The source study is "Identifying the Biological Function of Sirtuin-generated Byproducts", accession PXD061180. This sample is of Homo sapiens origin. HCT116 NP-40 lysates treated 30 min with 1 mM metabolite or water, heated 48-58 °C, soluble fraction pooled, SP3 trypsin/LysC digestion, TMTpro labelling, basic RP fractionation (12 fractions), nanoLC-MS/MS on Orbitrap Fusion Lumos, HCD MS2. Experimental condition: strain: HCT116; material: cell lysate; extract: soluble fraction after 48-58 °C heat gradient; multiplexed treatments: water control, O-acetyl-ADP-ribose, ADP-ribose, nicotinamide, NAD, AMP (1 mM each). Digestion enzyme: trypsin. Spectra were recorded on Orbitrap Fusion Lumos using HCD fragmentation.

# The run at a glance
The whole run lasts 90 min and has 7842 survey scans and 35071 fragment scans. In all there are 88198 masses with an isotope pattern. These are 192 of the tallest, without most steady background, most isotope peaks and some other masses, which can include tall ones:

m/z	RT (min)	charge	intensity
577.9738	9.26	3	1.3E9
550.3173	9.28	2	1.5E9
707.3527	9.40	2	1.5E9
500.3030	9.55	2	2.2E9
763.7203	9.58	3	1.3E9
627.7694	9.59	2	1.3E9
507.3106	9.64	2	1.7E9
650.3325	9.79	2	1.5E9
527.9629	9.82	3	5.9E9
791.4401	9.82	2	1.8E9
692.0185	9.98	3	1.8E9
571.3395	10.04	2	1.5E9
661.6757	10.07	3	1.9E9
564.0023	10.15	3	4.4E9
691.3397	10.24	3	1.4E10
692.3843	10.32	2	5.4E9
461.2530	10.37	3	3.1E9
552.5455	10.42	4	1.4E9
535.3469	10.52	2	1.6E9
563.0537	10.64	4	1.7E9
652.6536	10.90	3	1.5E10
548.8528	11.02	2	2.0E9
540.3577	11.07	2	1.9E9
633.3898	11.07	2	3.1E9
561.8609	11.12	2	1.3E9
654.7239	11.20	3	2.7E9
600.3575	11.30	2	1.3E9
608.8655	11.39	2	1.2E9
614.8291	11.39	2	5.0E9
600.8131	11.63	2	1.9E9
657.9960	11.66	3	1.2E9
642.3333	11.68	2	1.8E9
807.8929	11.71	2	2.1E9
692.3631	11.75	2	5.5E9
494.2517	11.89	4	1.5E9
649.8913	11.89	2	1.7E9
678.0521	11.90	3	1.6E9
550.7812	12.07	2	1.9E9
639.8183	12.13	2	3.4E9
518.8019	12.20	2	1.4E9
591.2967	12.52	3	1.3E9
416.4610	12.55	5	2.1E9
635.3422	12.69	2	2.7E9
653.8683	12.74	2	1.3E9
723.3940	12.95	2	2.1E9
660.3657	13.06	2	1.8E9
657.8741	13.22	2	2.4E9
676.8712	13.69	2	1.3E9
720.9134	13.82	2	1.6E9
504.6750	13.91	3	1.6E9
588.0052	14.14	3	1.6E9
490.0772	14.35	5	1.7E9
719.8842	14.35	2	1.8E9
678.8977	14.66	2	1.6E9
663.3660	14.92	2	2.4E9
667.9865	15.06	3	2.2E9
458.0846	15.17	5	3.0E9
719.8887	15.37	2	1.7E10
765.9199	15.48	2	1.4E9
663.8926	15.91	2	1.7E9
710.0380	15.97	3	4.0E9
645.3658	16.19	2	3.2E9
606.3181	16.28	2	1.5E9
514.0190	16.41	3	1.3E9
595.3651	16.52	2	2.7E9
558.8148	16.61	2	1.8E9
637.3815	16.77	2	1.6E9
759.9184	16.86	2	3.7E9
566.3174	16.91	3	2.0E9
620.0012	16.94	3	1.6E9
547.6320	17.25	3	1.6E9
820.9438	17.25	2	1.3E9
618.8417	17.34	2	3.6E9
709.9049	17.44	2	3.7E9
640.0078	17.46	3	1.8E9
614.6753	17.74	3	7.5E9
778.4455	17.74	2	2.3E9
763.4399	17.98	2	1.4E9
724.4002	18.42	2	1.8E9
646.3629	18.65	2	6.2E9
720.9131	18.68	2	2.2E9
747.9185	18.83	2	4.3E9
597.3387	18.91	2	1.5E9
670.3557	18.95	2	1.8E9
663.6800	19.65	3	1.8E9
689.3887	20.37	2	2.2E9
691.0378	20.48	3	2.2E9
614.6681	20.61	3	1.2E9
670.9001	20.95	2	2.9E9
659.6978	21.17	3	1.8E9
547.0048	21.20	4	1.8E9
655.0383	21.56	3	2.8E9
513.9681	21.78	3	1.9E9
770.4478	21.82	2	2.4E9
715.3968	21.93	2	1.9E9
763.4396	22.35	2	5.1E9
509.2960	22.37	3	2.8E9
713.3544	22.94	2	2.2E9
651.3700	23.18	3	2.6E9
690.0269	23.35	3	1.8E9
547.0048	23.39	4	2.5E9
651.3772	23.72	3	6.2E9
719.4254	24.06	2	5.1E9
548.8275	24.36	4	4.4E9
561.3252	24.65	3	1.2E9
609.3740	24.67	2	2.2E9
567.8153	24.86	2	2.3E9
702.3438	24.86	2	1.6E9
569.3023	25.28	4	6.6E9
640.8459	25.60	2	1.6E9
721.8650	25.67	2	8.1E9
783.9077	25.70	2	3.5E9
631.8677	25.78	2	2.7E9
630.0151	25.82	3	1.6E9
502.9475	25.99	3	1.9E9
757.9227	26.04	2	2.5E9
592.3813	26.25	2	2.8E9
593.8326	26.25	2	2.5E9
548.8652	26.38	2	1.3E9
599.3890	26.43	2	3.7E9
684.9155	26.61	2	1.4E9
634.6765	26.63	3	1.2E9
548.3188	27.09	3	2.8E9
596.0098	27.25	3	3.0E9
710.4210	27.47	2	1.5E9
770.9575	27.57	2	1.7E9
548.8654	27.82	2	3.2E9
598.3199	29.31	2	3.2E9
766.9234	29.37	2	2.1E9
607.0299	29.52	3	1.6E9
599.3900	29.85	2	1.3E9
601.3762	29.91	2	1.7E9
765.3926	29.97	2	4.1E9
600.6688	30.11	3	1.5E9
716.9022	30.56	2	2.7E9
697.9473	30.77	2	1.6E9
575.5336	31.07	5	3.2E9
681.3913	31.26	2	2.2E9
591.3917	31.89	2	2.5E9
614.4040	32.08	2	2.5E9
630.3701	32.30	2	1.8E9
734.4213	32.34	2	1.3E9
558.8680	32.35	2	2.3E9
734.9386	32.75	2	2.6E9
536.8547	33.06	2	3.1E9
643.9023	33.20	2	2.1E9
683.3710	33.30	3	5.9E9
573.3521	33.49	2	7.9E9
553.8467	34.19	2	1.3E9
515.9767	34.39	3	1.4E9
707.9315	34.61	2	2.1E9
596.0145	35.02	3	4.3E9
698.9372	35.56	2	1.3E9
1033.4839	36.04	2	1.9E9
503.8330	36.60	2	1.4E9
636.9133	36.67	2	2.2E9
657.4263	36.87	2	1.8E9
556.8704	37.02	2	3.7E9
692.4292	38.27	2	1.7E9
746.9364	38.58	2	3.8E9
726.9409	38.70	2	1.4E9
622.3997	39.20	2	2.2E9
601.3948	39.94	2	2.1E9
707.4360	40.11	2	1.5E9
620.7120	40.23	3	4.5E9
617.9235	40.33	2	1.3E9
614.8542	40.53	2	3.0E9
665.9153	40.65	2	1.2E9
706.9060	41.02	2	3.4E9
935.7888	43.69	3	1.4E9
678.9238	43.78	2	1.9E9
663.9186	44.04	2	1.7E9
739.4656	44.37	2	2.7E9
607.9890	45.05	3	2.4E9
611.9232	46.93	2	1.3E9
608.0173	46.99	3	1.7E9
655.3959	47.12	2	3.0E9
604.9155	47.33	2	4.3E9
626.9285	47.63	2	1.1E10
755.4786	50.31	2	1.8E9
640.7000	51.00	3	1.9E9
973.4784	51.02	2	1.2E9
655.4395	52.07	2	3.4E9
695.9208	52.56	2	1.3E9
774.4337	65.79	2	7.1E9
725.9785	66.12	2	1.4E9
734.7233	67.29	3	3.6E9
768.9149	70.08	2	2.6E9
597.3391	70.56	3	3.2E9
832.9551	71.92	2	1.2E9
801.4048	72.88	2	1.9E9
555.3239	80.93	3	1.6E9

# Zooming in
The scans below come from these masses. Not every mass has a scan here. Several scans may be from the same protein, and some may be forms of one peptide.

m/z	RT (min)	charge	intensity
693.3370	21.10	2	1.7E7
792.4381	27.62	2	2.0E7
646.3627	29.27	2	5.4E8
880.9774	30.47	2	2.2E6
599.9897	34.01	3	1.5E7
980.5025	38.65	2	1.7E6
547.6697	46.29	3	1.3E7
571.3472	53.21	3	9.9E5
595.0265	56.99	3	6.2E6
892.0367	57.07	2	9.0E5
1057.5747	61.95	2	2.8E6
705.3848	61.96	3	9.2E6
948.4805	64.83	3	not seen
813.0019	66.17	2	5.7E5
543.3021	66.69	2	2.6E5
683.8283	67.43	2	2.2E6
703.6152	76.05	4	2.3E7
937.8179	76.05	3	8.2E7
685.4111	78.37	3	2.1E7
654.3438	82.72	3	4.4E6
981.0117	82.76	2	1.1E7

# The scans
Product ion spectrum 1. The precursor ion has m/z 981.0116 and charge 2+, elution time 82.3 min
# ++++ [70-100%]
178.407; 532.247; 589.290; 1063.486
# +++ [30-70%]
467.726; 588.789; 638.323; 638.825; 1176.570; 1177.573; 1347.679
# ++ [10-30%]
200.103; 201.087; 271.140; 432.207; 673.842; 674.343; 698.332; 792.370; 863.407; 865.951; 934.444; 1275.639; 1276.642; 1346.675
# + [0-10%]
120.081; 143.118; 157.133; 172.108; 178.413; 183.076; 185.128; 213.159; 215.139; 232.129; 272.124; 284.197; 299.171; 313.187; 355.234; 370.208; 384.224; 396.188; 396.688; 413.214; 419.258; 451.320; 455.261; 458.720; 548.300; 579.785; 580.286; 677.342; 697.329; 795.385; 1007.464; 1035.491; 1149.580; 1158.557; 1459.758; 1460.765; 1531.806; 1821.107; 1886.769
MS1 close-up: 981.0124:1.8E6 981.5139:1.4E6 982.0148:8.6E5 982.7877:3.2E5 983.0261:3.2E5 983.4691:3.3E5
Assigned peaks: {"y(2)": 232.129, "int AQA": 271.140, "int AAE": 272.124, "int LVA": 284.197, "int QAV": 299.171, "int LAQ": 313.187, "int VALA": 355.234, "int AQAV": 370.208, "int ALAQ": 384.224, "y(4)-H2O": 413.214, "b(1)": 419.258, "b(2)": 548.300, "b(3)": 677.342, "b(4)": 792.370, "b(5)": 863.407, "b(6)": 934.444, "a(7)": 1035.491, "b(7)": 1063.486, "b(8)-H2O": 1158.557, "b(8)": 1176.570, "b(8) iso1": 1177.573, "b(9)": 1275.639, "b(10)": 1346.675, "b(11)": 1459.758}
Best match: [TMTpro]-NEEDAAELVALAQAVN 99%
From: Ubiquitin-like modifier-activating enzyme 1 (UBA1, P22314)

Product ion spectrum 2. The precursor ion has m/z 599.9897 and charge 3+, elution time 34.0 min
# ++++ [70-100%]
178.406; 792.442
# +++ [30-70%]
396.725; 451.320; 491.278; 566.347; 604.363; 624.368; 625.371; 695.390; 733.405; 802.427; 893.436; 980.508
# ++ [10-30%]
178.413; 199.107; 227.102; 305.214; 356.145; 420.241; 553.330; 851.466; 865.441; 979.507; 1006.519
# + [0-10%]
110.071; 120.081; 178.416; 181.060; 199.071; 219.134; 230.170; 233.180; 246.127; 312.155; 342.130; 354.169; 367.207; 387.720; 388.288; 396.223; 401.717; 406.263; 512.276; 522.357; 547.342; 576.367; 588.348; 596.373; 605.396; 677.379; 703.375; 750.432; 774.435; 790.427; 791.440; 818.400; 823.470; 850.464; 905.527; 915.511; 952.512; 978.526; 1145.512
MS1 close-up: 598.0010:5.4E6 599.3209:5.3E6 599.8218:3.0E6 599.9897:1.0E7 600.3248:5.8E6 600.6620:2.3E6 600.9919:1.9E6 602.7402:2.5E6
Assigned peaks: {"int PE-CO": 199.107, "int PE": 227.102, "whole tag": 305.214, "int PED": 342.130, "y(4)-H2O^2": 387.720, "y(4)^2": 396.725, "b(1)": 420.241, "y(1)": 451.320, "b(2)": 491.278, "y(2)": 566.347, "a(3)": 576.367, "b(3)": 604.363, "y(3)-H2O": 677.379, "y(3)": 695.390, "b(4)": 733.405, "y(4)-H2O": 774.435, "y(4)": 792.442, "a(5)": 865.441, "b(5)": 893.436, "y(5)": 905.527, "a(6)": 978.526, "b(6)": 1006.519}
Best match: [TMTpro]-DALEC[Carbamidomethyl]LPEDK[TMTpro] 99%
From: Ubiquitin-like modifier-activating enzyme 1 (UBA1, P22314)

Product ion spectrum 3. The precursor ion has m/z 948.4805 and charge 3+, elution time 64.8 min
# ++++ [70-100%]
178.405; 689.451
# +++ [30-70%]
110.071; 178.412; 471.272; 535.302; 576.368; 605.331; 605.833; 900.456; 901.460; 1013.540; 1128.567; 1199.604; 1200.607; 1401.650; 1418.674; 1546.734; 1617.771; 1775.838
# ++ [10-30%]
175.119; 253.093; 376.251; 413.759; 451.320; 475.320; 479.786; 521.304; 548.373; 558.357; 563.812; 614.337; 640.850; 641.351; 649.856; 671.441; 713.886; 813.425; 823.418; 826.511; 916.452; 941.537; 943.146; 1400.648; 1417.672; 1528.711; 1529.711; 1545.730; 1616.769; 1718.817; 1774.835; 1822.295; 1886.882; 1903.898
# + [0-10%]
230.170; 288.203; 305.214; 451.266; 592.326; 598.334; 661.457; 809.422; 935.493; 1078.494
Assigned peaks: {"immonium H": 110.071, "y(1)": 175.119, "int HD": 253.093, "y(2)": 288.203, "whole tag": 305.214, "b(1)": 376.251, "b(5)^2": 413.759, "y(3)": 451.266, "b(6)^2": 471.272, "b(2)": 475.320, "b(7)^2": 535.302, "a(3)": 548.373, "b(3)-H2O": 558.357, "b(8)^2": 563.812, "b(3)": 576.368, "y(4)": 598.334, "b(9)-H2O^2": 605.331, "b(9)-H2O^2 iso1": 605.833, "b(9)^2": 614.337, "b(10)-H2O^2": 640.850, "b(10)-H2O^2 iso1": 641.351, "b(10)^2": 649.856, "a(4)": 661.457, "b(4)-H2O": 671.441, "b(4)": 689.451, "b(11)^2": 713.886, "y(6)": 813.425, "b(5)": 826.511, "y(7)": 900.456, "y(7) iso1": 901.460, "b(6)": 941.537, "y(8)": 1013.540, "y(9)": 1128.567, "y(10)": 1199.604, "y(10) iso1": 1200.607, "y(11)-NH3": 1400.648, "y(11)": 1417.672, "y(12)-NH3": 1528.711, "y(12)-NH3 iso1": 1529.711, "y(12)": 1545.730, "y(13)": 1616.769, "y(15)": 1774.835}
Best match: [TMTpro]-AVTLHDQGTAQW[Dioxidation]ADLSSQFYLR 90%
From: Ubiquitin-like modifier-activating enzyme 1 (UBA1, P22314)

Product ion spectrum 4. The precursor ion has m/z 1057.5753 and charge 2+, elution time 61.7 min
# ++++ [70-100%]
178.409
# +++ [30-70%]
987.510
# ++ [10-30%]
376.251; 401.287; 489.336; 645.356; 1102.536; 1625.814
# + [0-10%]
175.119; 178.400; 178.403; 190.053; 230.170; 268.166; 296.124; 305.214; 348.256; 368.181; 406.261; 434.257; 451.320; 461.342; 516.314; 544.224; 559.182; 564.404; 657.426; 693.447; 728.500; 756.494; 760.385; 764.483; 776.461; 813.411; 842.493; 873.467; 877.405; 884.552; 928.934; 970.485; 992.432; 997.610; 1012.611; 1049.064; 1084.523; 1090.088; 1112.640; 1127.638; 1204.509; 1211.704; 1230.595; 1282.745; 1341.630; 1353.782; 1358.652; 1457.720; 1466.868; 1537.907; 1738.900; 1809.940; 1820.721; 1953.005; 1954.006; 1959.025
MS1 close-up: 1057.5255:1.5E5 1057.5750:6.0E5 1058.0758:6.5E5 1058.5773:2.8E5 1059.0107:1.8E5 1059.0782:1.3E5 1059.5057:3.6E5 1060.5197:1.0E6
Assigned peaks: {"y(1)": 175.119, "int PAV": 268.166, "whole tag": 305.214, "a(1)": 348.256, "b(1)": 376.251, "y(3)": 401.287, "a(2)": 461.342, "b(2)": 489.336, "y(4)": 516.314, "y(5)": 645.356, "b(4)": 657.426, "a(5)": 728.500, "b(5)": 756.494, "y(6)": 760.385, "y(14)^2": 813.411, "y(7)": 873.467, "b(6)": 884.552, "y(8)-NH3": 970.485, "y(8)": 987.510, "b(7)": 1012.611, "precursor-NH3^2": 1049.064, "y(9)-H2O": 1084.523, "y(9)": 1102.536, "b(8)": 1127.638, "y(10)": 1230.595, "y(11)-NH3": 1341.630, "y(11)": 1358.652, "y(12)": 1457.720, "y(14)": 1625.814, "y(15)": 1738.900}
Best match: [TMTpro]-ALPAVQQN[Deamidated]NLDEDLIR 99%
From: Ubiquitin-like modifier-activating enzyme 1 (UBA1, P22314)

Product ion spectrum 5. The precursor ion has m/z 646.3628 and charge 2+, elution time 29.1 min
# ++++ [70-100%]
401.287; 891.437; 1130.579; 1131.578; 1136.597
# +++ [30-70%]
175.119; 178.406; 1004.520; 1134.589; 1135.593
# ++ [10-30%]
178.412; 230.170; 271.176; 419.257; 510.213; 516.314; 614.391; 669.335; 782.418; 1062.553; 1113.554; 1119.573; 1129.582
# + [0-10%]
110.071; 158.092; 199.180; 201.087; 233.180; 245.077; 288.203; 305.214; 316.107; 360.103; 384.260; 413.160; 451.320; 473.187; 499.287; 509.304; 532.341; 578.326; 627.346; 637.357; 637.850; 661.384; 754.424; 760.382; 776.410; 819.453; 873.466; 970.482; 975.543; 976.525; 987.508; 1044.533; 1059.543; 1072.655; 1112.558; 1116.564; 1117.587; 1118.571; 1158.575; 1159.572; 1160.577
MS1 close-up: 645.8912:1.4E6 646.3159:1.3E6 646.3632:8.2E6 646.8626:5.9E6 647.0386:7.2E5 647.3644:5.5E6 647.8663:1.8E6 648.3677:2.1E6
Compared with scan 4, this peptide measures about 822.42 Da lighter. Recurring here: that scan's y(1), y(3), y(4), y(6) and y(7).
Assigned peaks: {"y(1)-NH3": 158.092, "y(1)": 175.119, "y(2)-NH3": 271.176, "y(2)": 288.203, "whole tag": 305.214, "int DED": 360.103, "y(3)-NH3": 384.260, "y(3)": 401.287, "b(1)": 419.257, "int LDED": 473.187, "y(4)-NH3": 499.287, "y(4)": 516.314, "b(2)": 532.341, "y(5)-H2O": 627.346, "precursor-H2O^2": 637.357, "precursor-NH3^2": 637.850, "y(6)": 760.382, "b(4)": 776.410, "y(7)": 873.466, "b(5)": 891.437, "a(6)": 976.525, "b(6)": 1004.520}
Best match: [TMTpro]-NLDEDLIR 98%
From: Ubiquitin-like modifier-activating enzyme 1 (UBA1, P22314) (or a close relative)

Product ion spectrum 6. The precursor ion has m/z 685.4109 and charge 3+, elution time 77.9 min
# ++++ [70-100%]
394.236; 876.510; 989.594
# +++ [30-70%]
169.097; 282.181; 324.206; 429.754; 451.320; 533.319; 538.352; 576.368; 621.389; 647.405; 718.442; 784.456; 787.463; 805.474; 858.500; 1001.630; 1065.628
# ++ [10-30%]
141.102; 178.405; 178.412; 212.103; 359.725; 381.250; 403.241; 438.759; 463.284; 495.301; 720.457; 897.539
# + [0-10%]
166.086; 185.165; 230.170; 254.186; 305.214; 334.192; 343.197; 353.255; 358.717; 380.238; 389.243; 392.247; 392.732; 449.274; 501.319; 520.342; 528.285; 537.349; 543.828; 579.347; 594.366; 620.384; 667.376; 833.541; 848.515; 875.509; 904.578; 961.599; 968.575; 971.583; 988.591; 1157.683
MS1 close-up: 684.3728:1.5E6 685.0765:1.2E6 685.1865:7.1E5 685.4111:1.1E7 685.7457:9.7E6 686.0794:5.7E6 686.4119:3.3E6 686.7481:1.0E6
Assigned peaks: {"int PA-CO": 141.102, "int PA": 169.097, "int ALP": 282.181, "whole tag": 305.214, "y(3)-H2O^2": 334.192, "y(3)^2": 343.197, "int PALV": 381.250, "b(1)": 392.247, "y(4)^2": 392.732, "y(5)^2": 449.274, "y(1)": 451.320, "b(2)": 463.284, "y(7)-CH4SO^2": 501.319, "y(2)-H2O": 520.342, "int PALVM[Oxidation]": 528.285, "y(7)^2": 533.319, "y(2)": 538.352, "b(3)": 576.368, "y(3)-CH4SO": 621.389, "b(4)": 647.405, "y(3)-H2O": 667.376, "b(5)": 718.442, "y(4)-CH4SO": 720.457, "y(4)": 784.456, "b(6)-H2O": 787.463, "b(6)": 805.474, "y(5)-CH4SO": 833.541, "a(7)": 848.515, "b(7)-H2O": 858.500, "b(7)": 876.510, "y(5)": 897.539, "y(6)-CH4SO": 904.578, "a(8)": 961.599, "y(6)": 968.575, "b(8)-H2O": 971.583, "b(8)": 989.594, "y(7)-CH4SO": 1001.630, "y(7)": 1065.628, "b(10)": 1157.683}
Best match: [TMTpro]-SALAASALPALVM[Oxidation]SK[TMTpro] 99%
From: Large ribosomal subunit protein uL4 (RPL4, P36578)

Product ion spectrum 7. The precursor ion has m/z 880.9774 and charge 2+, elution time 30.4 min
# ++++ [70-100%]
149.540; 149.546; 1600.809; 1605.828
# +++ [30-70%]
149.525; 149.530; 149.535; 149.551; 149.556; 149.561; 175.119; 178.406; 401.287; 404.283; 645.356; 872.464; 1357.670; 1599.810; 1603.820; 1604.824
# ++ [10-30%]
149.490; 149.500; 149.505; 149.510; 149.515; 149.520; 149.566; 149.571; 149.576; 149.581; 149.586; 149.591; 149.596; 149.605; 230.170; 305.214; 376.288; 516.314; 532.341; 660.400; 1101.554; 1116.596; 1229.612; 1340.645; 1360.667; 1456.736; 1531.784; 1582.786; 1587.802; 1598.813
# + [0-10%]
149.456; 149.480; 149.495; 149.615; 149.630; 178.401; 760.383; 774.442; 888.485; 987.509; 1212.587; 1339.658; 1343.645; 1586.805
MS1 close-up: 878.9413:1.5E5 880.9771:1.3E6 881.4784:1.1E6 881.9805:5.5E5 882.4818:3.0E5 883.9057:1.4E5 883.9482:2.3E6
Compared with scan 5, the neutral mass is about 469.23 Da heavier. The peaks in common include scan 5's y(1), y(3), y(4) and y(6). Shifted by that mass: scan 5's b(1) to 888.485 (b(5) here), b(5) to 1360.667 (b(9) here).
Assigned peaks: {"y(1)": 175.119, "whole tag": 305.214, "a(1)": 376.288, "y(3)": 401.287, "b(1)": 404.283, "y(4)": 516.314, "b(2)": 532.341, "y(5)": 645.356, "b(3)": 660.400, "y(6)": 760.383, "b(4)": 774.442, "precursor-NH3^2": 872.464, "b(5)": 888.485, "y(8)": 987.509, "y(9)": 1101.554, "b(7)": 1116.596, "y(10)-NH3": 1212.587, "y(10)": 1229.612, "y(11)-H2O": 1339.658, "y(11)-NH3": 1340.645, "b(9)-NH3": 1343.645, "y(11)": 1357.670, "b(9)": 1360.667, "b(10)-NH3": 1456.736}
Best match: [TMTpro]-VQQNNLDEDLIR 99%
From: Ubiquitin-like modifier-activating enzyme 1 (UBA1, P22314)

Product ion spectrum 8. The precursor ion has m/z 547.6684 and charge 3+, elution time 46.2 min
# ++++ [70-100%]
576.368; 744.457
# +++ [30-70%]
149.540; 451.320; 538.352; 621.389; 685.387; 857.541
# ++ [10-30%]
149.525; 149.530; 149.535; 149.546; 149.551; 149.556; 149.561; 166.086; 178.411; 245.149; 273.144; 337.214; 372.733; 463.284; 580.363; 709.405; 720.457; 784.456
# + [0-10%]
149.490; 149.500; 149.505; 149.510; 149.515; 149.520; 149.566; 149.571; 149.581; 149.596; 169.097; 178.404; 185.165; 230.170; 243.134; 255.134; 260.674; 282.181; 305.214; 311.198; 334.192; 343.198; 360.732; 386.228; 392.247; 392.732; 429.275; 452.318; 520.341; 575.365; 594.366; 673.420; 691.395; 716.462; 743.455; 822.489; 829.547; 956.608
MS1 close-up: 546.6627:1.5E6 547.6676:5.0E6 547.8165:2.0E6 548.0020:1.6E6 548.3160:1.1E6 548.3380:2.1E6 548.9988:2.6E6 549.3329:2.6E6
Relative to scan 6, the neutral mass is about 413.23 Da lighter. Shared peaks include scan 6's b(1), b(2), b(3), y(1), y(2), y(3)^2, y(4) and y(4)^2. Moved by the same mass: scan 6's b(10) to 744.457 (b(5) here).
Assigned peaks: {"int PA": 169.097, "y(2)-H2O^2": 260.674, "int ALP": 282.181, "whole tag": 305.214, "y(3)-CH4SO^2": 311.198, "y(3)-H2O^2": 334.192, "y(3)^2": 343.198, "y(4)-CH4SO^2": 360.732, "b(1)": 392.247, "y(4)^2": 392.732, "y(1)": 451.320, "b(2)": 463.284, "y(2)-H2O": 520.341, "y(2)": 538.352, "b(3)": 576.368, "y(3)-CH4SO": 621.389, "b(4)": 673.420, "y(3)": 685.387, "a(5)": 716.462, "y(4)-CH4SO": 720.457, "b(5)": 744.457, "y(4)": 784.456, "a(6)": 829.547, "b(6)": 857.541, "b(7)": 956.608}
Best match: [TMTpro]-SALPALVM[Oxidation]SK[TMTpro] 99%
From: Large ribosomal subunit protein uL4 (RPL4, P36578)

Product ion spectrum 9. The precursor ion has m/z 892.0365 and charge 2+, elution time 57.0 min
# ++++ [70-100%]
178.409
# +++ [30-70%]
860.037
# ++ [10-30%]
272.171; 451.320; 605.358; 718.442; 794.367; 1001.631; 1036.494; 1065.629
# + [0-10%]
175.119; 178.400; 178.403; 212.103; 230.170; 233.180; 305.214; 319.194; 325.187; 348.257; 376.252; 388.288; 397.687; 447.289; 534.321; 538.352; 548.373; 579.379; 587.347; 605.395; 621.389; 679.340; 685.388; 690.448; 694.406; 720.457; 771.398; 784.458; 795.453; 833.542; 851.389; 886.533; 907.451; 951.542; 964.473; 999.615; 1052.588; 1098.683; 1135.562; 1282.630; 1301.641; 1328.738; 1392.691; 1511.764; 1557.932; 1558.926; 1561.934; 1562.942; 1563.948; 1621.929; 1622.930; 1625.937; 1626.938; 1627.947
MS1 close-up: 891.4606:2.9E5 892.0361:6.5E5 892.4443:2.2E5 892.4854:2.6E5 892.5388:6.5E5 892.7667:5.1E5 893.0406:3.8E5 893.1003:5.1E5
Relative to scan 8, the neutral mass is about 142.08 Da heavier. Recurring here: scan 8's y(1), y(2), y(3) and y(4). Moved by the same mass: scan 8's b(1) to 534.321 (b(3) here), b(2) to 605.358 (b(4) here), b(3) to 718.442 (b(5) here), b(5) to 886.533 (b(7) here), b(6) to 999.615 (b(8) here).
Assigned peaks: {"whole tag": 305.214, "a(1)": 348.257, "b(1)": 376.252, "b(2)": 447.289, "y(1)": 451.320, "b(3)": 534.321, "y(2)": 538.352, "b(4)-H2O": 587.347, "b(4)": 605.358, "y(3)-CH4SO": 621.389, "y(3)": 685.388, "a(5)": 690.448, "b(5)": 718.442, "y(4)-CH4SO": 720.457, "y(4)": 784.458, "y(5)-CH4SO": 833.542, "precursor-CH4SO^2": 860.037, "b(7)": 886.533, "y(6)-NH3": 951.542, "b(8)": 999.615, "y(7)-CH4SO": 1001.631, "y(7)": 1065.629, "b(9)": 1098.683}
Best match: [TMTpro]-AASALPALVM[Oxidation]SK[TMTpro] 99%
From: Large ribosomal subunit protein uL4 (RPL4, P36578)

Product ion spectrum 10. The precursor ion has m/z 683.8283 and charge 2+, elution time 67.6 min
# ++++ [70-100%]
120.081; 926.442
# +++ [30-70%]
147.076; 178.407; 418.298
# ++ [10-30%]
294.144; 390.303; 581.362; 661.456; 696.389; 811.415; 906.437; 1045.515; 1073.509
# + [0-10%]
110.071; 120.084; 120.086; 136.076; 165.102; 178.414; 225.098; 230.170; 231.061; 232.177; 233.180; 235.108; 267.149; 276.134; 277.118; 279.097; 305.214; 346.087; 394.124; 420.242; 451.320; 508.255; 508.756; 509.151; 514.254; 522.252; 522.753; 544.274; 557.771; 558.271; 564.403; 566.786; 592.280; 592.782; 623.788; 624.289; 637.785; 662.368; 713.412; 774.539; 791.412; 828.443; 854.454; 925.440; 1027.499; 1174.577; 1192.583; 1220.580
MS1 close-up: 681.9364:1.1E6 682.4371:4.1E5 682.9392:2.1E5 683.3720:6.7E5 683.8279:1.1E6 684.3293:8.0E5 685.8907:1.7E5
Assigned peaks: {"immonium F": 120.081, "immonium Y": 136.076, "y(1)": 147.076, "int DD": 231.061, "y(2)-H2O": 276.134, "y(2)-NH3": 277.118, "int YD": 279.097, "y(2)": 294.144, "whole tag": 305.214, "int DDD": 346.087, "a(1)": 390.303, "int YDD": 394.124, "b(1)": 418.298, "int YDDD": 509.151, "b(2)": 581.362, "b(3)": 696.389, "b(4)": 811.415, "b(5)": 926.442, "a(6)": 1045.515, "b(6)": 1073.509, "a(7)": 1192.583, "b(7)": 1220.580}
Best match: [TMTpro]-IYDDDFFQ 99%
From: Ubiquitin-like modifier-activating enzyme 1 (UBA1, P22314)

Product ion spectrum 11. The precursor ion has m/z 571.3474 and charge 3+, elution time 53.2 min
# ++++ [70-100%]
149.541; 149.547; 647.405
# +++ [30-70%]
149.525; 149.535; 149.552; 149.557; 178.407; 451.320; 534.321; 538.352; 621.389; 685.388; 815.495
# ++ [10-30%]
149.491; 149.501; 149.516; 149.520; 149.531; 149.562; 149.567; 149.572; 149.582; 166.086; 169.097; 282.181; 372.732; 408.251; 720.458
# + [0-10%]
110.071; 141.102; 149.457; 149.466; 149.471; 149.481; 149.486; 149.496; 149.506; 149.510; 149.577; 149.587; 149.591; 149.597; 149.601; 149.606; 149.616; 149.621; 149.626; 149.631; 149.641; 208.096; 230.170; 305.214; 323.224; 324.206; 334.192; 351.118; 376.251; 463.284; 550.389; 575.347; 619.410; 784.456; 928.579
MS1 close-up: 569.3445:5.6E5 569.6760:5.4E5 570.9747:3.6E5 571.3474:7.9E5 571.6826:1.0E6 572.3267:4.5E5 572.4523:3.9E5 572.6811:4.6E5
Against scan 8, the neutral mass is about 71.04 Da heavier. Recurring here: scan 8's y(1), y(2), y(3) and y(4). Moved by the same mass: scan 8's b(1) to 463.284 (b(2) here), b(2) to 534.321 (b(3) here), b(3) to 647.405 (b(4) here), b(5) to 815.495 (b(6) here), b(6) to 928.579 (b(7) here).
Assigned peaks: {"int ALP": 282.181, "whole tag": 305.214, "y(3)-H2O^2": 334.192, "b(1)": 376.251, "y(1)": 451.320, "b(2)": 463.284, "b(3)": 534.321, "y(2)": 538.352, "a(4)": 619.410, "y(3)-CH4SO": 621.389, "b(4)": 647.405, "y(3)": 685.388, "y(4)-CH4SO": 720.458, "y(4)": 784.456, "b(6)": 815.495, "b(7)": 928.579}
Best match: [TMTpro]-ASALPALVM[Oxidation]SK[TMTpro] 99%
From: Large ribosomal subunit protein uL4 (RPL4, P36578)

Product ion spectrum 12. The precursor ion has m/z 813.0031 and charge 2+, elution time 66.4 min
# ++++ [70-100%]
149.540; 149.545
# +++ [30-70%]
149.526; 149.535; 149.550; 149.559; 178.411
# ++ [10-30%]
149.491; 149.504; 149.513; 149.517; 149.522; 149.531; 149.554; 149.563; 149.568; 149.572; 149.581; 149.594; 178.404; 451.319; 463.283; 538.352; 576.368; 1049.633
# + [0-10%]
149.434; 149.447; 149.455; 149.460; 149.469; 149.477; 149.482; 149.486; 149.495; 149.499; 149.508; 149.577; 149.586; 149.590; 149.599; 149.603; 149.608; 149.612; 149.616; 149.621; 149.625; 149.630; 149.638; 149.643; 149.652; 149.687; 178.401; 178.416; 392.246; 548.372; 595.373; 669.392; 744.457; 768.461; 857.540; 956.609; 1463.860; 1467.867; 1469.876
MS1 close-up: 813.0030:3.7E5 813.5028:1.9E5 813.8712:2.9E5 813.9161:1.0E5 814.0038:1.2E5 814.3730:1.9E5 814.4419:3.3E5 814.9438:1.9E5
Compared with scan 8, this peptide measures about 15.99 Da lighter. Shared peaks include that scan's b(1), b(2), b(3), b(5), b(6), b(7), y(1) and y(2). Shifted by that mass: scan 8's y(3) to 669.392, y(4) to 768.461.
Assigned peaks: {"b(1)": 392.246, "y(1)": 451.319, "b(2)": 463.283, "y(2)": 538.352, "a(3)": 548.372, "b(3)": 576.368, "y(3)": 669.392, "b(5)": 744.457, "y(4)": 768.461, "b(6)": 857.540, "b(7)": 956.609, "y(7)": 1049.633}
Best match: [TMTpro]-SALPALVMSK[TMTpro] 90%
From: Large ribosomal subunit protein uL4 (RPL4, P36578)

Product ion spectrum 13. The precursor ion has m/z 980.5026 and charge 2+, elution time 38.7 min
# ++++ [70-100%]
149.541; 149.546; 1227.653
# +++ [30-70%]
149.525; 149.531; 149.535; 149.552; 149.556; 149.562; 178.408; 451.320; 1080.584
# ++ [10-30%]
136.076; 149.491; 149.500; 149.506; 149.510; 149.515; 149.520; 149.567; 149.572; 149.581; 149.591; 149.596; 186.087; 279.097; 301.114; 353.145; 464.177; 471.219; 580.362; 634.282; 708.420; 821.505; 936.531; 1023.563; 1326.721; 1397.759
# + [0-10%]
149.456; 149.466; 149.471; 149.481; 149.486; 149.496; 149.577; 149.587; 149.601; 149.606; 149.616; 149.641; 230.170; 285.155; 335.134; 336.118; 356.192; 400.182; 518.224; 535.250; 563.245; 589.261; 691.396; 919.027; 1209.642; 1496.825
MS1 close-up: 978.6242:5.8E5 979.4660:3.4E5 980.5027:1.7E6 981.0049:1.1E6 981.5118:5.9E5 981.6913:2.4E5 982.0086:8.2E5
Assigned peaks: {"immonium Y": 136.076, "b(2)": 279.097, "int GQV": 285.155, "int DGQ": 301.114, "b(3)": 336.118, "int GQVA": 356.192, "int DGQV": 400.182, "y(1)": 451.320, "b(4)": 464.177, "a(5)": 535.250, "b(5)": 563.245, "y(2)": 580.362, "b(6)": 634.282, "y(3)-NH3": 691.396, "y(3)": 708.420, "y(4)": 821.505, "y(5)": 936.531, "y(6)": 1023.563, "y(7)": 1080.584, "y(8)-H2O": 1209.642, "y(8)": 1227.653, "y(9)": 1326.721, "y(10)": 1397.759, "y(11)": 1496.825}
Best match: YDGQVAVFGSDLQEK[TMTpro] 99%
From: Ubiquitin-like modifier-activating enzyme 1 (UBA1, P22314)

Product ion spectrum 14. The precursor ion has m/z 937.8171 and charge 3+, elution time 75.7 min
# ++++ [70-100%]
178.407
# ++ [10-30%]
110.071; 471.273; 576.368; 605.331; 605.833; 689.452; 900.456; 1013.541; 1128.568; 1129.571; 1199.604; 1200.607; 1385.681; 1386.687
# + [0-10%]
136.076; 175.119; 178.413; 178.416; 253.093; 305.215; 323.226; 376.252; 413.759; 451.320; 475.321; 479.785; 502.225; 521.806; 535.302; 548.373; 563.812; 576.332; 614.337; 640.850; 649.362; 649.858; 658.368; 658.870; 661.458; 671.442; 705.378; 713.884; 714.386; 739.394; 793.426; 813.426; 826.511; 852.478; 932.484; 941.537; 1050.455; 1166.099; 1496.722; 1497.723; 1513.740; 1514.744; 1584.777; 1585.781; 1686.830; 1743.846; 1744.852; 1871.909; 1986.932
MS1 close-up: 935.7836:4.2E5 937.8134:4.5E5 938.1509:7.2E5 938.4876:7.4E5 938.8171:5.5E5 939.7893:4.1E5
Against scan 3, the neutral mass is about 31.99 Da lighter. Shared peaks include scan 3's b(10)^2, b(11)^2, y(1), y(6), y(7), y(8), y(9) and y(10). Shifted by that mass: that scan's y(11) to 1385.681, y(12) to 1513.740, y(13) to 1584.777.
Assigned peaks: {"immonium H": 110.071, "immonium Y": 136.076, "y(1)": 175.119, "int HD": 253.093, "whole tag": 305.215, "b(1)": 376.252, "b(5)^2": 413.759, "b(6)^2": 471.273, "b(2)": 475.321, "b(7)^2": 535.302, "a(3)": 548.373, "b(8)^2": 563.812, "b(3)": 576.368, "b(9)-H2O^2": 605.331, "b(9)-H2O^2 iso1": 605.833, "b(9)^2": 614.337, "b(10)-H2O^2": 640.850, "b(10)^2": 649.858, "a(4)": 661.458, "b(4)-H2O": 671.442, "b(4)": 689.452, "b(11)^2": 713.884, "b(11)^2 iso1": 714.386, "y(6)": 813.426, "b(5)": 826.511, "y(7)": 900.456, "b(6)": 941.537, "y(8)": 1013.541, "y(9)": 1128.568, "y(9) iso1": 1129.571, "y(10)": 1199.604, "y(10) iso1": 1200.607, "y(11)": 1385.681, "y(11) iso1": 1386.687, "y(12)-NH3": 1496.722, "y(12)": 1513.740, "y(12) iso1": 1514.744, "y(13)": 1584.777}
Best match: [TMTpro]-AVTLHDQGTAQWADLSSQFYLR 99%
From: Ubiquitin-like modifier-activating enzyme 1 (UBA1, P22314)

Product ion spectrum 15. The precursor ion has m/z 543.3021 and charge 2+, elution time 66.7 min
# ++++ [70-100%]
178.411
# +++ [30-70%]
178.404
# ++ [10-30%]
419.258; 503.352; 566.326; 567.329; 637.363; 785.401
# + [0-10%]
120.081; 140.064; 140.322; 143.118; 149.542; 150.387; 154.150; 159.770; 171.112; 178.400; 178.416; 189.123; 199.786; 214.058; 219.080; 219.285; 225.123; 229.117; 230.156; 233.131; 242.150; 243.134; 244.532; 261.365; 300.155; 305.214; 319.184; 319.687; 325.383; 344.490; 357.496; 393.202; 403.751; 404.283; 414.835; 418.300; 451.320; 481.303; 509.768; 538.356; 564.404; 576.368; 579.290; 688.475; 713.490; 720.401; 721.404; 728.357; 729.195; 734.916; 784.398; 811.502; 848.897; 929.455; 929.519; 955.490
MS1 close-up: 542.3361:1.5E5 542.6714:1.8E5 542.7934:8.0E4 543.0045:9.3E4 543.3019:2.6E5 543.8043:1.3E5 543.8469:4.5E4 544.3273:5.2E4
Assigned peaks: {"immonium F": 120.081, "y(2)-H2O": 171.112, "y(2)": 189.123, "whole tag": 305.214, "b(1)": 419.258, "b(2)": 566.326, "b(3)": 637.363, "b(4)-CH4SO": 720.401, "b(4)": 784.398}
Best match: [TMTpro]-NFAM[Oxidation]IGL 90%; else [TMTpro]-NFAM[Oxidation]LGL 10%
The sequence fits with Ile and with Leu.
From: Ubiquitin-like modifier-activating enzyme 1 (UBA1, P22314) (or a close relative)

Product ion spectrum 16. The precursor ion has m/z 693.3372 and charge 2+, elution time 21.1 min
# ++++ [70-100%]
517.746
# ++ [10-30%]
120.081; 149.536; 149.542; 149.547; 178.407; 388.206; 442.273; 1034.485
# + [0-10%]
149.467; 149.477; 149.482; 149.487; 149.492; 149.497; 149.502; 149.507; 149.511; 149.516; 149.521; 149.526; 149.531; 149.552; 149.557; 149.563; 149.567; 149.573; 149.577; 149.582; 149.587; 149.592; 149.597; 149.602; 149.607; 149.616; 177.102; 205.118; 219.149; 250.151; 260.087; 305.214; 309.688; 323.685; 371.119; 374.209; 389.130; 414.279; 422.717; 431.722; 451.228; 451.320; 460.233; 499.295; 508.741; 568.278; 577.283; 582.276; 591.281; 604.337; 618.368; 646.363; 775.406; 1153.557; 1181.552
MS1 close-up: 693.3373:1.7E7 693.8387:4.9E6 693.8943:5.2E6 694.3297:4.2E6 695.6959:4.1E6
Assigned peaks: {"immonium F": 120.081, "y(2)": 205.118, "int SGD": 260.087, "whole tag": 305.214, "int ESGD": 389.130, "a(1)": 414.279, "b(5)-H2O^2": 422.717, "b(5)^2": 431.722, "b(1)": 442.273, "b(6)-H2O^2": 451.228, "b(6)^2": 460.233, "b(2)": 499.295, "b(7)-H2O^2": 508.741, "b(7)^2": 517.746, "b(8)-H2O^2": 582.276, "b(8)^2": 591.281, "a(3)": 618.368, "b(3)": 646.363, "b(4)": 775.406, "b(7)": 1034.485, "a(8)": 1153.557, "b(8)": 1181.552}
Best match: [TMTpro]-HGFESGDFVS 99%
From: Ubiquitin-like modifier-activating enzyme 1 (UBA1, P22314)

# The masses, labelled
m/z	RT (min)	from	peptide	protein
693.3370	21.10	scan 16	[TMTpro]-HGFESGDFVS	UBA1
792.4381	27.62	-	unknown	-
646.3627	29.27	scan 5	[TMTpro]-NLDEDLIR	UBA1 (or a close relative)
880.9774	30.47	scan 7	[TMTpro]-VQQNNLDEDLIR	UBA1
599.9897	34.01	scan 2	[TMTpro]-DALEC[Carbamidomethyl]LPEDK[TMTpro]	UBA1
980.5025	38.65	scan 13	YDGQVAVFGSDLQEK[TMTpro]	UBA1
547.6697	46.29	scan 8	[TMTpro]-SALPALVM[Oxidation]SK[TMTpro]	RPL4
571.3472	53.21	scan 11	[TMTpro]-ASALPALVM[Oxidation]SK[TMTpro]	RPL4
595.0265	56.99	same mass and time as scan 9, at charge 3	[TMTpro]-AASALPALVM[Oxidation]SK[TMTpro]	RPL4
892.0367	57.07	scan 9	[TMTpro]-AASALPALVM[Oxidation]SK[TMTpro]	RPL4
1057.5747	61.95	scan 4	[TMTpro]-ALPAVQQN[Deamidated]NLDEDLIR	UBA1
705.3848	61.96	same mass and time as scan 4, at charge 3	[TMTpro]-ALPAVQQN[Deamidated]NLDEDLIR	UBA1
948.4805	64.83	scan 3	[TMTpro]-AVTLHDQGTAQW[Dioxidation]ADLSSQFYLR	UBA1
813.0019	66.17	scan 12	[TMTpro]-SALPALVMSK[TMTpro]	RPL4
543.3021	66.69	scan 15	[TMTpro]-NFAM[Oxidation]IGL	UBA1 (or a close relative)
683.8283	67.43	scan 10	[TMTpro]-IYDDDFFQ	UBA1
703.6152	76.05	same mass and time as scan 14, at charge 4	[TMTpro]-AVTLHDQGTAQWADLSSQFYLR	UBA1
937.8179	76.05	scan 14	[TMTpro]-AVTLHDQGTAQWADLSSQFYLR	UBA1
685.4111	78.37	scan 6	[TMTpro]-SALAASALPALVM[Oxidation]SK[TMTpro]	RPL4
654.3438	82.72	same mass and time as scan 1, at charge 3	[TMTpro]-NEEDAAELVALAQAVN	UBA1
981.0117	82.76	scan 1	[TMTpro]-NEEDAAELVALAQAVN	UBA1

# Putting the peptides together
- Scans 1, 2, 3, 4, 5, 7, 10, 13, 14, 15 and 16: 10 peptides of Ubiquitin-like modifier-activating enzyme 1 (UBA1, P22314). These scans cover residues 98-119, 240-249, 351-366, 369-384, 427-436, 451-465, 486-492 and 559-566 of its 1058 residues. 2 of the peptides could also come from a close relative.
- Scans 6, 8, 9, 11 and 12: 4 peptides of Large ribosomal subunit protein uL4 (RPL4, P36578). These scans cover residues 126-140 of its 427 residues.